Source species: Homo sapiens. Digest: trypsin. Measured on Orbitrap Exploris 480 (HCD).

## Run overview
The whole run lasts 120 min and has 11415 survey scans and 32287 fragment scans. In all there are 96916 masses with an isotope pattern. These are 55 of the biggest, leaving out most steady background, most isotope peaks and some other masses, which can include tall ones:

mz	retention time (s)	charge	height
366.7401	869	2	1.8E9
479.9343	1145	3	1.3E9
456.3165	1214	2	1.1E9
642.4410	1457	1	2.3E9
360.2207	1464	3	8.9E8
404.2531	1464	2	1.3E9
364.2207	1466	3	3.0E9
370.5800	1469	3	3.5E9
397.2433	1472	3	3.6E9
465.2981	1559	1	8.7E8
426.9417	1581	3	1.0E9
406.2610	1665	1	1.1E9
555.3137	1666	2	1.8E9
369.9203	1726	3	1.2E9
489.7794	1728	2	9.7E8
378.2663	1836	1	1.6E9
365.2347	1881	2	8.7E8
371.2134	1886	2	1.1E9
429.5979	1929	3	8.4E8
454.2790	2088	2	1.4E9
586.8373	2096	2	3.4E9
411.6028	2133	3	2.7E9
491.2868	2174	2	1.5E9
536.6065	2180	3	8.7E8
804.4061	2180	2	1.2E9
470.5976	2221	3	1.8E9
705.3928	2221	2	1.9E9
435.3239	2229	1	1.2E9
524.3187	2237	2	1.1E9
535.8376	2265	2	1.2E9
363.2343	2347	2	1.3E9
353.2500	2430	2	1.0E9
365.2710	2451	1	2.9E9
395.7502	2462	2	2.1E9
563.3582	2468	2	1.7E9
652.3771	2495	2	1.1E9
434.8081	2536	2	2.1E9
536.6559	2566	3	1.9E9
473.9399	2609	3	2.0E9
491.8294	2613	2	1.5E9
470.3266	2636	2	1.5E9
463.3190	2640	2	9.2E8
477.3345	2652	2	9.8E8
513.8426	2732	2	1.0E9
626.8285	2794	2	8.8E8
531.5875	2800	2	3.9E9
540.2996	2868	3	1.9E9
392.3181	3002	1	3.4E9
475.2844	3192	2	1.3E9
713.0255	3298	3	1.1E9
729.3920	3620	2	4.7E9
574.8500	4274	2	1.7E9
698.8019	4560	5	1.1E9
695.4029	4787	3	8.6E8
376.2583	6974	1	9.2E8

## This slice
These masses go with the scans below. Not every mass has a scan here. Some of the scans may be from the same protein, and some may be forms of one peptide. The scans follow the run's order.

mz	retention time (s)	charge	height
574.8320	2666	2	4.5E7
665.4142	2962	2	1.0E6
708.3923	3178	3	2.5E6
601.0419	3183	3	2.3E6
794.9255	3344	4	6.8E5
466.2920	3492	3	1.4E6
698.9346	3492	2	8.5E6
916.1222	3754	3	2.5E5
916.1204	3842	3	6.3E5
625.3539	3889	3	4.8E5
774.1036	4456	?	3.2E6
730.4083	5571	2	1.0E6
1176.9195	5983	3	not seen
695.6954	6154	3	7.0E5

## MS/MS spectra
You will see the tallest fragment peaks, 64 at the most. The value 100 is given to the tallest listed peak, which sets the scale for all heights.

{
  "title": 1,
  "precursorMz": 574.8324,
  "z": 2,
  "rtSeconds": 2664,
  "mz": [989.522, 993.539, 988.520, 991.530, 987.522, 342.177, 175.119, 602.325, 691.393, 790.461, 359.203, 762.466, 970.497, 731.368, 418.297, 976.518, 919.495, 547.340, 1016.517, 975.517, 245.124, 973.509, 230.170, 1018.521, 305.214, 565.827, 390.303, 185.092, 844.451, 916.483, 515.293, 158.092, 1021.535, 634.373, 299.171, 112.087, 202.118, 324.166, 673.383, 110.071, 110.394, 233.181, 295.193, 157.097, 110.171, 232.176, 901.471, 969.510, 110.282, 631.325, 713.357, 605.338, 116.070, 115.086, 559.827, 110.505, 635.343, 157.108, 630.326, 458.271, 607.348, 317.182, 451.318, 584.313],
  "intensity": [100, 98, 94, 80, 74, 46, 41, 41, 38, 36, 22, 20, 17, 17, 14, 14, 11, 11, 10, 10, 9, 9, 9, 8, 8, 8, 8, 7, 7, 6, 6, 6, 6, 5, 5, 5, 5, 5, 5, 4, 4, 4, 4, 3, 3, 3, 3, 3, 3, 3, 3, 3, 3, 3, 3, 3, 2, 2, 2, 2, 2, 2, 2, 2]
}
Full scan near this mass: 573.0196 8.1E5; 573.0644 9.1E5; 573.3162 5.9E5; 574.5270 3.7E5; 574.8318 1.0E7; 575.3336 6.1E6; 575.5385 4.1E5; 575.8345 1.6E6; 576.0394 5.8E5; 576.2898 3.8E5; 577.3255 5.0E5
Best candidate: [TMTpro]-LESGVPSR, probability 99%
Source protein: Immunoglobulin kappa light chain (P0DOX7) (or a close relative)
Explained peaks:
R-NH3 immonium: 112.087
y1-H2O: 157.108
y1-NH3: 158.092
y1: 175.119
y2-NH3: 245.124
whole tag: 305.214
y3-NH3: 342.177
y3: 359.203
a1: 390.303
b1: 418.297
y4: 458.271
y5: 515.293
b2: 547.340
precursor-H2O^2: 565.827
y6-H2O: 584.313
y6: 602.325
b3: 634.373
b4-H2O: 673.383
b4: 691.393
y7-H2O: 713.357
y7: 731.368
a5: 762.466
b5: 790.461

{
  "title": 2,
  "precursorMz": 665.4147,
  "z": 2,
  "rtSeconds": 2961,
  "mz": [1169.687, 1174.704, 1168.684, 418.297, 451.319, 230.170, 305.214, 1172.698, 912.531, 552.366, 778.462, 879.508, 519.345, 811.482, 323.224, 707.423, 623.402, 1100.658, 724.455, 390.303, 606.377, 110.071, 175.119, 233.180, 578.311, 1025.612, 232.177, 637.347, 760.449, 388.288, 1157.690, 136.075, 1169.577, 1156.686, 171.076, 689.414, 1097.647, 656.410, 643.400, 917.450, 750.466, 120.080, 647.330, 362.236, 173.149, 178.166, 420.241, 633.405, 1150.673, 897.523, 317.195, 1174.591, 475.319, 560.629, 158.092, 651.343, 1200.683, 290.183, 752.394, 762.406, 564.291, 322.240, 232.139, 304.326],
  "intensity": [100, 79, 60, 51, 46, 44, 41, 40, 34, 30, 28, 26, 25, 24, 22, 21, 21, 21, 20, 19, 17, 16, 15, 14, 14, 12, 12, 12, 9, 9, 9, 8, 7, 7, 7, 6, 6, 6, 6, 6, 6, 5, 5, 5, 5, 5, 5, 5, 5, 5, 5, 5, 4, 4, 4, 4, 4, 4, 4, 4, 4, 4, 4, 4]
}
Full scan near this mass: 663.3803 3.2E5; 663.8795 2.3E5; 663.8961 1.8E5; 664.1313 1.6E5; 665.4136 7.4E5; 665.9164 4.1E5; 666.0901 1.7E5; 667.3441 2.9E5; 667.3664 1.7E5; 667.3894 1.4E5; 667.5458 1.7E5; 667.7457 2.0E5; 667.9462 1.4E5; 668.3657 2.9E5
Best candidate: [TMTpro]-LTSTATK[TMTpro], probability 99%
Source protein: Prolyl 4-hydroxylase subunit alpha-1 (P4HA1, P13674) (or a close relative)
Explained peaks:
whole tag: 305.214
a1: 390.303
b1: 418.297
y1: 451.319
b2: 519.345
y2: 552.366
b3: 606.377
y3: 623.402
precursor-H2O^2: 656.410
b4-H2O: 689.414
b4: 707.423
y4: 724.455
a5: 750.466
b5-H2O: 760.449
b5: 778.462
y5: 811.482
b6: 879.508
y6: 912.531

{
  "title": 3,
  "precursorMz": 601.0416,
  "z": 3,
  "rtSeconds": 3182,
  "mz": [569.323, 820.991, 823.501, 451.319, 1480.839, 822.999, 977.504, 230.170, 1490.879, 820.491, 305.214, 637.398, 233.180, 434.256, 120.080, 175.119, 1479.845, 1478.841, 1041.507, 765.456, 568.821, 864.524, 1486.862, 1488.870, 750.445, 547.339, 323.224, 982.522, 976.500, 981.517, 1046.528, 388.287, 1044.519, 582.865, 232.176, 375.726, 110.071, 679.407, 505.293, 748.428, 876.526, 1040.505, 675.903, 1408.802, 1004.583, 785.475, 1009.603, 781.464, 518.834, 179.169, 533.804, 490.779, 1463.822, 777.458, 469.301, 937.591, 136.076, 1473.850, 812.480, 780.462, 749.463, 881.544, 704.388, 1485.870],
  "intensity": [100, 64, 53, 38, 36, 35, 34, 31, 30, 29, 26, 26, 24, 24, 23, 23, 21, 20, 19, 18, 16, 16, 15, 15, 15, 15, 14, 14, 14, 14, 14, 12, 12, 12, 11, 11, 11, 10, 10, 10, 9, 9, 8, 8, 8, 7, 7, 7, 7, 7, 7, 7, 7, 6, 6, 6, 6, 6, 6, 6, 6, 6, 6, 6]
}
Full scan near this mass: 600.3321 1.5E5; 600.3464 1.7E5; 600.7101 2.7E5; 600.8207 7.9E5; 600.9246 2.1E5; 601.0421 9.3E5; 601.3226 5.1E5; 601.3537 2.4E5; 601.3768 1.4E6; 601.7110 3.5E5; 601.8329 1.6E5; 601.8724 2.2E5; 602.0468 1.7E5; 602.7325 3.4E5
Best candidate: [TMTpro]-EAK[TMTpro]VQWK[TMTpro], probability 99%
Source protein: Immunoglobulin kappa light chain (P0DOX7) (or a close relative)
Explained peaks:
whole tag: 305.214
b1: 434.256
y1: 451.319
b3^2: 469.301
b2: 505.293
b4^2: 518.834
b5^2: 582.865
y2: 637.398
b6^2: 675.903
y3-NH3: 748.428
y3: 765.456
y4: 864.524
b3: 937.591

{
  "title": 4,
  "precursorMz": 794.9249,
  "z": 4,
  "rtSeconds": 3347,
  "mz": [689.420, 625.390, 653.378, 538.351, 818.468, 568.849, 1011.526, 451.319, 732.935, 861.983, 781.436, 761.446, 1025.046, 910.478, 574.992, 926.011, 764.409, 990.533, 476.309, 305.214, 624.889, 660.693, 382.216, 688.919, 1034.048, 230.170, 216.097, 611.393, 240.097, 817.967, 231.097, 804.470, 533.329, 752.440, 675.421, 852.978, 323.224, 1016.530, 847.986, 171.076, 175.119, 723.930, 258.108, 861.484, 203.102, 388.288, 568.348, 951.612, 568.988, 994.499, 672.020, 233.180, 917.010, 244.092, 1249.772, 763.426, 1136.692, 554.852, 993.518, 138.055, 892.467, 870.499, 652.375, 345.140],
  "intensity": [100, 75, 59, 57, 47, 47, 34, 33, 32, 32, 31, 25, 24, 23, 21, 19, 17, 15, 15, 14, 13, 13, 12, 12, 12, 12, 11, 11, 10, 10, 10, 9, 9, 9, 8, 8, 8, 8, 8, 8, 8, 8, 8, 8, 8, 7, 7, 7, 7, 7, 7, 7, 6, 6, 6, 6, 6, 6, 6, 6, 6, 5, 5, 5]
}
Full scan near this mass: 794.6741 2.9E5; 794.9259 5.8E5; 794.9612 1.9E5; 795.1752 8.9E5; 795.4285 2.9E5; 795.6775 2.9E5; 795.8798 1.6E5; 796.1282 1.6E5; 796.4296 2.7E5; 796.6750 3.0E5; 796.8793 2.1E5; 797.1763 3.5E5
Best candidate: [TMTpro]-K[TMTpro]VDNALQSGNSQESVTEQDSK[TMTpro], probability 99%
Source protein: Immunoglobulin kappa light chain (P0DOX7) (or a close relative)
Explained peaks:
int. TE-CO: 203.102
int. QS: 216.097
int. TE: 231.097
int. QE-H2O: 240.097
int. QD: 244.092
int. QE: 258.108
whole tag: 305.214
int. SQE: 345.140
y4-H2O^2: 382.216
y1: 451.319
b3^2: 476.309
b4^2: 533.329
y2: 538.351
b5^2: 568.849
b6^2: 625.390
y3: 653.378
b7^2: 689.420
b8-H2O^2: 723.930
b8^2: 732.935
b9-H2O^2: 752.440
b9^2: 761.446
y4-H2O: 763.426
y4-NH3: 764.409
y4: 781.436
b10^2: 818.468
b11-H2O^2: 852.978
b11^2: 861.983
y5-H2O: 892.467
y5: 910.478
b12-H2O^2: 917.010
b12^2: 926.011
b3: 951.612
b13^2: 990.533
y6-H2O: 993.518
y6-NH3: 994.499
y6: 1011.526
b14-H2O^2: 1025.046
b14^2: 1034.048
b5: 1136.692
b6: 1249.772

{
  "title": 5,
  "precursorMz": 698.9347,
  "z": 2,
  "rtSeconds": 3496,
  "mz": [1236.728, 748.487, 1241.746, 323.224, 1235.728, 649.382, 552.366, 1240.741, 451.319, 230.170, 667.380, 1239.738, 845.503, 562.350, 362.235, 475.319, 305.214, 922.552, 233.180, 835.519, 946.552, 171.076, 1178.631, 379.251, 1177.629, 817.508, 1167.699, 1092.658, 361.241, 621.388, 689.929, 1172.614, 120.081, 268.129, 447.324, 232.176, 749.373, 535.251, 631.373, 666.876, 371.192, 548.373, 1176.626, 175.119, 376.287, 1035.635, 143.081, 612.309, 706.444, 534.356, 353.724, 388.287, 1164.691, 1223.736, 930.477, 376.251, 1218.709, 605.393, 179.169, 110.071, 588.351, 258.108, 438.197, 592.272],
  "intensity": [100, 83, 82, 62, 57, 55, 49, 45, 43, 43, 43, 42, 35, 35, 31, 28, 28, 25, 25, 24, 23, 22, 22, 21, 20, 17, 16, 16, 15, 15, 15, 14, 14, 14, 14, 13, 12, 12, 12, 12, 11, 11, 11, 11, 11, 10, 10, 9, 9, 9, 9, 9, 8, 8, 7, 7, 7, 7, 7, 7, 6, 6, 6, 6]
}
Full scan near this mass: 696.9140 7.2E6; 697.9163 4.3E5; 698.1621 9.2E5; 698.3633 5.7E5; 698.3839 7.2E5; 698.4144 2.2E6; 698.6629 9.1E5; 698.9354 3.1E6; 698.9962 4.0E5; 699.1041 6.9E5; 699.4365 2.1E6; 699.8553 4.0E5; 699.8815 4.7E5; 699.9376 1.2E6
Best candidate: [TMTpro]-GLSSPVTK[TMTpro], probability 99%
Source protein: Immunoglobulin kappa light chain (P0DOX7) (or a close relative)
Explained peaks:
whole tag: 305.214
b1: 362.235
int. SSPV: 371.192
a2: 447.324
y1: 451.319
b2: 475.319
a3: 534.356
y2: 552.366
b3: 562.350
a4: 621.388
b4-H2O: 631.373
b4: 649.382
precursor-H2O^2: 689.929
y4: 748.487
y5-H2O: 817.508
y5: 835.519
b6: 845.503
y6: 922.552
b7: 946.552
y7: 1035.635

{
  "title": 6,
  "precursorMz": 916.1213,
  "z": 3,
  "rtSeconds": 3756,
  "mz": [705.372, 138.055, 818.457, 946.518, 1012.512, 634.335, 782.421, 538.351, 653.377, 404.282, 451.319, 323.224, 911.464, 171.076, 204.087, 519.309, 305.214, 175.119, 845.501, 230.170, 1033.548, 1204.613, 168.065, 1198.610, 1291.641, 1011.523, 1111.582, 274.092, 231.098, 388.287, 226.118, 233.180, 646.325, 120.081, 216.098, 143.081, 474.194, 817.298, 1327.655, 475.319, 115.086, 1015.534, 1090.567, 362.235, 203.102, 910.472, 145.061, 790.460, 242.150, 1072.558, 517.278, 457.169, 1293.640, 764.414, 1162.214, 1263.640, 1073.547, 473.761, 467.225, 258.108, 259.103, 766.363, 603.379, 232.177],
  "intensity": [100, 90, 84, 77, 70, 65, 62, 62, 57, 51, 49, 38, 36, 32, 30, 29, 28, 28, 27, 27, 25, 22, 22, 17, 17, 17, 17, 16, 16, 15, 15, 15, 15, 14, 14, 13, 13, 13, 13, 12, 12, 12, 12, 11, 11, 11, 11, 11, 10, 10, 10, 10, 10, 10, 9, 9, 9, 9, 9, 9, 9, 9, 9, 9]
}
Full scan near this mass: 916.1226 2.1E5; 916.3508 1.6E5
Compared with scan 4, this peptide measures about 430.33 Da lighter. Shared peaks include that scan's y1, y2 and y3.
Best candidate: [TMTpro]-VDN[Deamidated]ALQSGNSQESVTEQ[Deamidated]DSK[TMTpro], probability 99%
Source protein: Immunoglobulin kappa light chain (P0DOX7) (or a close relative)
Explained peaks:
int. SG: 145.061
int. TE-CO: 203.102
int. QS: 216.098
int. TE: 231.098
int. LQ: 242.150
int. QE: 258.108
int. SGN: 259.103
whole tag: 305.214
b1: 404.282
y1: 451.319
b2: 519.309
y2: 538.351
b3: 634.335
y3: 653.377
b4: 705.372
y4-H2O: 764.414
y4: 782.421
a5: 790.460
b5: 818.457
y5: 911.464
b6: 946.518
y6: 1012.512
b7-H2O: 1015.534
b7: 1033.548
b8-H2O: 1072.558
b8-NH3: 1073.547
b8: 1090.567
y7: 1111.582
y8: 1198.610
b9: 1204.613
a10: 1263.640
b10: 1291.641
y9: 1327.655

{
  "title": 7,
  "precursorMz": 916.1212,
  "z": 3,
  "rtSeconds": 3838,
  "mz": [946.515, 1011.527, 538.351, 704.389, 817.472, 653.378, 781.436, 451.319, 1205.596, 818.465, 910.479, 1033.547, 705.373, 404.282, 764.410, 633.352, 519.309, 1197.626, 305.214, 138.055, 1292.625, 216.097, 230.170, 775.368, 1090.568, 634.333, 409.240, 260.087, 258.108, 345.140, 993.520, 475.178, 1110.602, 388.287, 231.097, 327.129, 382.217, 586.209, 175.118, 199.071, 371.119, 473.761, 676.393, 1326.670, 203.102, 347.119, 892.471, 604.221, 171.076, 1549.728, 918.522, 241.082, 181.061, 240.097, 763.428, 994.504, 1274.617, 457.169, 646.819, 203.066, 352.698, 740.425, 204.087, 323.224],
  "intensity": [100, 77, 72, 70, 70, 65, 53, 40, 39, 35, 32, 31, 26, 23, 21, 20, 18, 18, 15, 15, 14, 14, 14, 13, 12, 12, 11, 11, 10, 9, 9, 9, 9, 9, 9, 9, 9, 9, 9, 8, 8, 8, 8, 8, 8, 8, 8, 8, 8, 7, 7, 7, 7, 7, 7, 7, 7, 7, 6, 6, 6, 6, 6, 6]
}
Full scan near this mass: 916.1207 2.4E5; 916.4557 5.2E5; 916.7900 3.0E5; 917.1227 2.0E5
The same precursor as scan 6. A modification may sit on another residue here, which would move the fragments between the two sites. Recurring here: scan 6's b1, b2, b6, b7, b8, y1, y2 and y3.
Best candidate: [TMTpro]-VDNALQ[Deamidated]SGN[Deamidated]SQESVTEQDSK[TMTpro], probability 99%
Source protein: Immunoglobulin kappa light chain (P0DOX7) (or a close relative)
Explained peaks:
int. N[Deamidated]S: 203.066
int. TE-CO: 203.102
int. SQ: 216.097
int. TE: 231.097
int. QE-H2O: 240.097
int. QE: 258.108
int. SGN[Deamidated]: 260.087
whole tag: 305.214
int. SQE-H2O: 327.129
int. SQE: 345.140
int. SGN[Deamidated]S: 347.119
y4-H2O^2: 382.217
b1: 404.282
y1: 451.319
b2: 519.309
y2: 538.351
b3: 633.352
y3: 653.378
a4: 676.393
b4: 704.389
y4-H2O: 763.428
y4-NH3: 764.410
y4: 781.436
b5: 817.472
y5-H2O: 892.471
y5: 910.479
a6: 918.522
b6: 946.515
y6-H2O: 993.520
y6-NH3: 994.504
y6: 1011.527
b7: 1033.547
b8: 1090.568
y7: 1110.602
y8: 1197.626
b9: 1205.596
b10-H2O: 1274.617
b10: 1292.625
y9: 1326.670
b12: 1549.728

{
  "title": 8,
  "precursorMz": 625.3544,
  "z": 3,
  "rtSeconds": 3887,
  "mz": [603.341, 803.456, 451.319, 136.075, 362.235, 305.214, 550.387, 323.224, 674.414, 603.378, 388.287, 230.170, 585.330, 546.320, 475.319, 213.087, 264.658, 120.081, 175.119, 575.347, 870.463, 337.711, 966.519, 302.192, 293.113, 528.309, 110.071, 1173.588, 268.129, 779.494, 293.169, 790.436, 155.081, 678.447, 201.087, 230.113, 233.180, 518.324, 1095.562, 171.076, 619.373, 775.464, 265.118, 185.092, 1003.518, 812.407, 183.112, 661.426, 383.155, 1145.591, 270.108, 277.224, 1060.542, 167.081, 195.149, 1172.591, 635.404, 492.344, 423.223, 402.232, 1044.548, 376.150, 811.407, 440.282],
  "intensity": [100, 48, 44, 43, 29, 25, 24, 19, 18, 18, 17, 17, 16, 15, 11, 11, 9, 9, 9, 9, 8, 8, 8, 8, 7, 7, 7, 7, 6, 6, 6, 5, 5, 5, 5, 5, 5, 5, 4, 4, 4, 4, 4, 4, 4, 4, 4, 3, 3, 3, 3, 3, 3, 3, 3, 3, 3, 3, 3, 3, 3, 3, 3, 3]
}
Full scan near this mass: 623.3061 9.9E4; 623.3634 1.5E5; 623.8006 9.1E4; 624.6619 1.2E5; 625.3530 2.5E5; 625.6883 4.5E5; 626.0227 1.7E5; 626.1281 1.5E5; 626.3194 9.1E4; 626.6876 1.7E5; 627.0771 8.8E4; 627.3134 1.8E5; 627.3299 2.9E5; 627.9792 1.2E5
Best candidate: [TMTpro]-GLQAEYETQVK[TMTpro], probability 99%
Source protein: Rho GTPase-activating protein 4 (ARHGAP4, P98171)
Explained peaks:
Y immonium: 136.075
whole tag: 305.214
b1: 362.235
y1: 451.319
b2: 475.319
y2: 550.387
b3: 603.378
b4: 674.414
y3: 678.447
a5: 775.464
y4: 779.494
b5: 803.456
b6: 966.519
b7: 1095.562

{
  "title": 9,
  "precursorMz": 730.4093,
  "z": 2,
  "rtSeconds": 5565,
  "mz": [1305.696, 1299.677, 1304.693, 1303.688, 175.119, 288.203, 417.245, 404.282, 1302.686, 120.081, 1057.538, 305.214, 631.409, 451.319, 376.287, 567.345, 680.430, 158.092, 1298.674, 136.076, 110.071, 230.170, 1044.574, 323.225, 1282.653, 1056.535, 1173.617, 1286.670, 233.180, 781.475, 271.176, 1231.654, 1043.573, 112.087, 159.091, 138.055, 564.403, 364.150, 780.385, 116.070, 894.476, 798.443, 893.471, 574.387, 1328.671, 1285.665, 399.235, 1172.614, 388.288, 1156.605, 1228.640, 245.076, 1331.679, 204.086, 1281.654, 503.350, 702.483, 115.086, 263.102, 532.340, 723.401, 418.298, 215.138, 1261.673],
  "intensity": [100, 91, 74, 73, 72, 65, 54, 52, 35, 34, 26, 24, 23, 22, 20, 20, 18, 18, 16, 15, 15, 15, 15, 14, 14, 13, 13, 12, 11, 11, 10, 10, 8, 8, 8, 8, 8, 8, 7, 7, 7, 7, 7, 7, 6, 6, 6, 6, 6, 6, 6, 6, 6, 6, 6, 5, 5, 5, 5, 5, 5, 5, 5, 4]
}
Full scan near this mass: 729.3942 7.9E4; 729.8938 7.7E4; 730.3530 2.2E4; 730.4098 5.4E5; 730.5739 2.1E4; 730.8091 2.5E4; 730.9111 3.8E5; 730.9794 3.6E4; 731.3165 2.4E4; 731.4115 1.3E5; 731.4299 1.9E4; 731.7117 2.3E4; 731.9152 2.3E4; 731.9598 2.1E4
Best candidate: [TMTpro]-VYLTFDELR, probability 99%
Source protein: Semaphorin-3C (SEMA3C, Q99985)
Explained peaks:
R-NH3 immonium: 112.087
F immonium: 120.081
Y immonium: 136.076
y1-NH3: 158.092
y1: 175.119
y2-NH3: 271.176
y2: 288.203
whole tag: 305.214
int. TFD: 364.150
a1: 376.287
y3-H2O: 399.235
b1: 404.282
y3: 417.245
b2: 567.345
b3: 680.430
y6: 780.385
b4: 781.475
y7: 893.471
y7 13C: 894.476
b6: 1043.573
y8: 1056.535
b7: 1172.614

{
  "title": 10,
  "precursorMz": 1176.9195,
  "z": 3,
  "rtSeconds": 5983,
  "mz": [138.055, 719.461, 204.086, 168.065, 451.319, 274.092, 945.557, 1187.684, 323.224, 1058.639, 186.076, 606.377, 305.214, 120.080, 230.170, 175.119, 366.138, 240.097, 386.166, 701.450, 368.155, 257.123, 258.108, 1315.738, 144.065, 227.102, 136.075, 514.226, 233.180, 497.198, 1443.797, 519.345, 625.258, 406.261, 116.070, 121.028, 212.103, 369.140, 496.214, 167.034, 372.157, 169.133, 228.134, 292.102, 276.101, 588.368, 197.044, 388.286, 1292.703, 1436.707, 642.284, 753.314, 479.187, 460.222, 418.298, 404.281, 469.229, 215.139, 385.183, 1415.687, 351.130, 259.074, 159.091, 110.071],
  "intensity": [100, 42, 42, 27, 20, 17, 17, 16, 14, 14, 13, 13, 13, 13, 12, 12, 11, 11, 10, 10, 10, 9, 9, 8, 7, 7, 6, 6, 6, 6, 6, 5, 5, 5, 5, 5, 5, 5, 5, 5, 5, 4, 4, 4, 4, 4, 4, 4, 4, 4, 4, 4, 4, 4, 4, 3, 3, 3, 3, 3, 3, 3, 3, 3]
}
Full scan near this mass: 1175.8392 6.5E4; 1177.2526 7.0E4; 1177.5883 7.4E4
Best candidate: [TMTpro]-TLSLPELEQQQEQQQEQQQEQVQM[Oxidation]LAP, probability 55%; else [TMTpro]-TLSLPELEQQQEQQQEQQQEQVQMLAP[Oxidation], probability 35%
The doubt is over which residue is modified.
Source protein: Apolipoprotein A-IV (APOA4, P06727)
Explained peaks (first sequence):
y1: 116.070
whole tag: 305.214
int. EQQ-H2O: 368.155
int. QQQ: 385.183
int. EQQ: 386.166
b1: 406.261
int. QM[Oxidation]LA: 460.222
int. PELE: 469.229
int. EQQQ: 514.226
b2: 519.345
b3-H2O: 588.368
b3: 606.377
b4-H2O: 701.450
b4: 719.461
b6: 945.557
b7: 1058.639
b8: 1187.684
b9: 1315.738
b10: 1443.797

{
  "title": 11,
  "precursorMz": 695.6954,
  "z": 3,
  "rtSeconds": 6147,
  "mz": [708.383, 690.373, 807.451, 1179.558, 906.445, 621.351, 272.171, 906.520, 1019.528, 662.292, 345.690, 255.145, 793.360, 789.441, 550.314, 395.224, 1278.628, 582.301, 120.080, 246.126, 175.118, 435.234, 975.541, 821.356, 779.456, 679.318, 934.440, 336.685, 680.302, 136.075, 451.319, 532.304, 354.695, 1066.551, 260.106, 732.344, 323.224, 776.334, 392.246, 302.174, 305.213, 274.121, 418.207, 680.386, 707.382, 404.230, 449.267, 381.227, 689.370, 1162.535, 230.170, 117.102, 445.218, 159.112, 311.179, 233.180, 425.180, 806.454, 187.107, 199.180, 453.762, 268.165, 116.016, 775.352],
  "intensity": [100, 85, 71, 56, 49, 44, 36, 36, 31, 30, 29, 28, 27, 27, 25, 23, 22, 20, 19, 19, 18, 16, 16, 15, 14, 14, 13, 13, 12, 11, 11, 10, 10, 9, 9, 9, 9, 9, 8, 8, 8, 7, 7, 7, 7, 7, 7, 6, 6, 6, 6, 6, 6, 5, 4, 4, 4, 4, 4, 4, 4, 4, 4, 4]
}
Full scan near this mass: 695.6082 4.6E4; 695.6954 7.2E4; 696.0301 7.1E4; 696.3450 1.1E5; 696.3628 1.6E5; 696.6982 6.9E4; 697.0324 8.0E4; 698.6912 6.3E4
Best candidate: [TMTpro]-SGTASVVC[Carbamidomethyl]LLNN[Ammonia-loss]FYPR, probability 75%
Source protein: Immunoglobulin kappa light chain (P0DOX7) (or a close relative), if the peptide is right
Explained peaks:
F immonium: 120.080
Y immonium: 136.075
int. SV-CO: 159.112
y1: 175.118
int. SV: 187.107
int. C[Carbamidomethyl]L-CO: 246.126
y2-NH3: 255.145
int. VC[Carbamidomethyl]: 260.106
y2: 272.171
int. C[Carbamidomethyl]L: 274.121
whole tag: 305.213
b1: 392.246
y3-NH3: 418.207
y3: 435.234
b2: 449.267
b3-H2O: 532.304
b3: 550.314
y4: 582.301
b4: 621.351
y5-NH3: 662.292
y5: 679.318
a5: 680.386
b5-H2O: 690.373
b5: 708.383
y6-NH3: 776.334
a6: 779.456
b6-H2O: 789.441
y6: 793.360
b6: 807.451
y7: 906.445
b7: 906.520
y8: 1019.528
b8: 1066.551
y9-NH3: 1162.535
y9: 1179.558
y10: 1278.628

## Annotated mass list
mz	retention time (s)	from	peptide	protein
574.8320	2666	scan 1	[TMTpro]-LESGVPSR	Immunoglobulin kappa light chain (P0DOX7) (or a close relative)
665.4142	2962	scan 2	[TMTpro]-LTSTATK[TMTpro]	P4HA1 (or a close relative)
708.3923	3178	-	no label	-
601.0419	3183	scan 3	[TMTpro]-EAK[TMTpro]VQWK[TMTpro]	Immunoglobulin kappa light chain (P0DOX7) (or a close relative)
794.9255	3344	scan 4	[TMTpro]-K[TMTpro]VDNALQSGNSQESVTEQDSK[TMTpro]	Immunoglobulin kappa light chain (P0DOX7) (or a close relative)
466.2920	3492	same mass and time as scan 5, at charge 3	[TMTpro]-GLSSPVTK[TMTpro]	Immunoglobulin kappa light chain (P0DOX7) (or a close relative)
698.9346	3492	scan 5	[TMTpro]-GLSSPVTK[TMTpro]	Immunoglobulin kappa light chain (P0DOX7) (or a close relative)
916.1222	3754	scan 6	[TMTpro]-VDN[Deamidated]ALQSGNSQESVTEQ[Deamidated]DSK[TMTpro]	Immunoglobulin kappa light chain (P0DOX7) (or a close relative)
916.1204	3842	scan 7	[TMTpro]-VDNALQ[Deamidated]SGN[Deamidated]SQESVTEQDSK[TMTpro]	Immunoglobulin kappa light chain (P0DOX7) (or a close relative)
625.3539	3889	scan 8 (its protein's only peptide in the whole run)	[TMTpro]-GLQAEYETQVK[TMTpro]	ARHGAP4 (rests on one peptide)
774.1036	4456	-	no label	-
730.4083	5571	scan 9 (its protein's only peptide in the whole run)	[TMTpro]-VYLTFDELR	SEMA3C (rests on one peptide)
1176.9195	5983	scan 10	[TMTpro]-TLSLPELEQQQEQQQEQQQEQVQM[Oxidation]LAP (site uncertain)	APOA4
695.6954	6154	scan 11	[TMTpro]-SGTASVVC[Carbamidomethyl]LLNN[Ammonia-loss]FYPR (uncertain)	Immunoglobulin kappa light chain (P0DOX7) (or a close relative), if the peptide is right

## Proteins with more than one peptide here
- Scans 1, 3, 4, 5, 6 and 7: 5 peptides of Immunoglobulin kappa light chain (P0DOX7). These scans cover residues 54-61, 143-169 and 200-207 of its 214 residues. Each could also come from a close relative. Scan 11 may belong here too.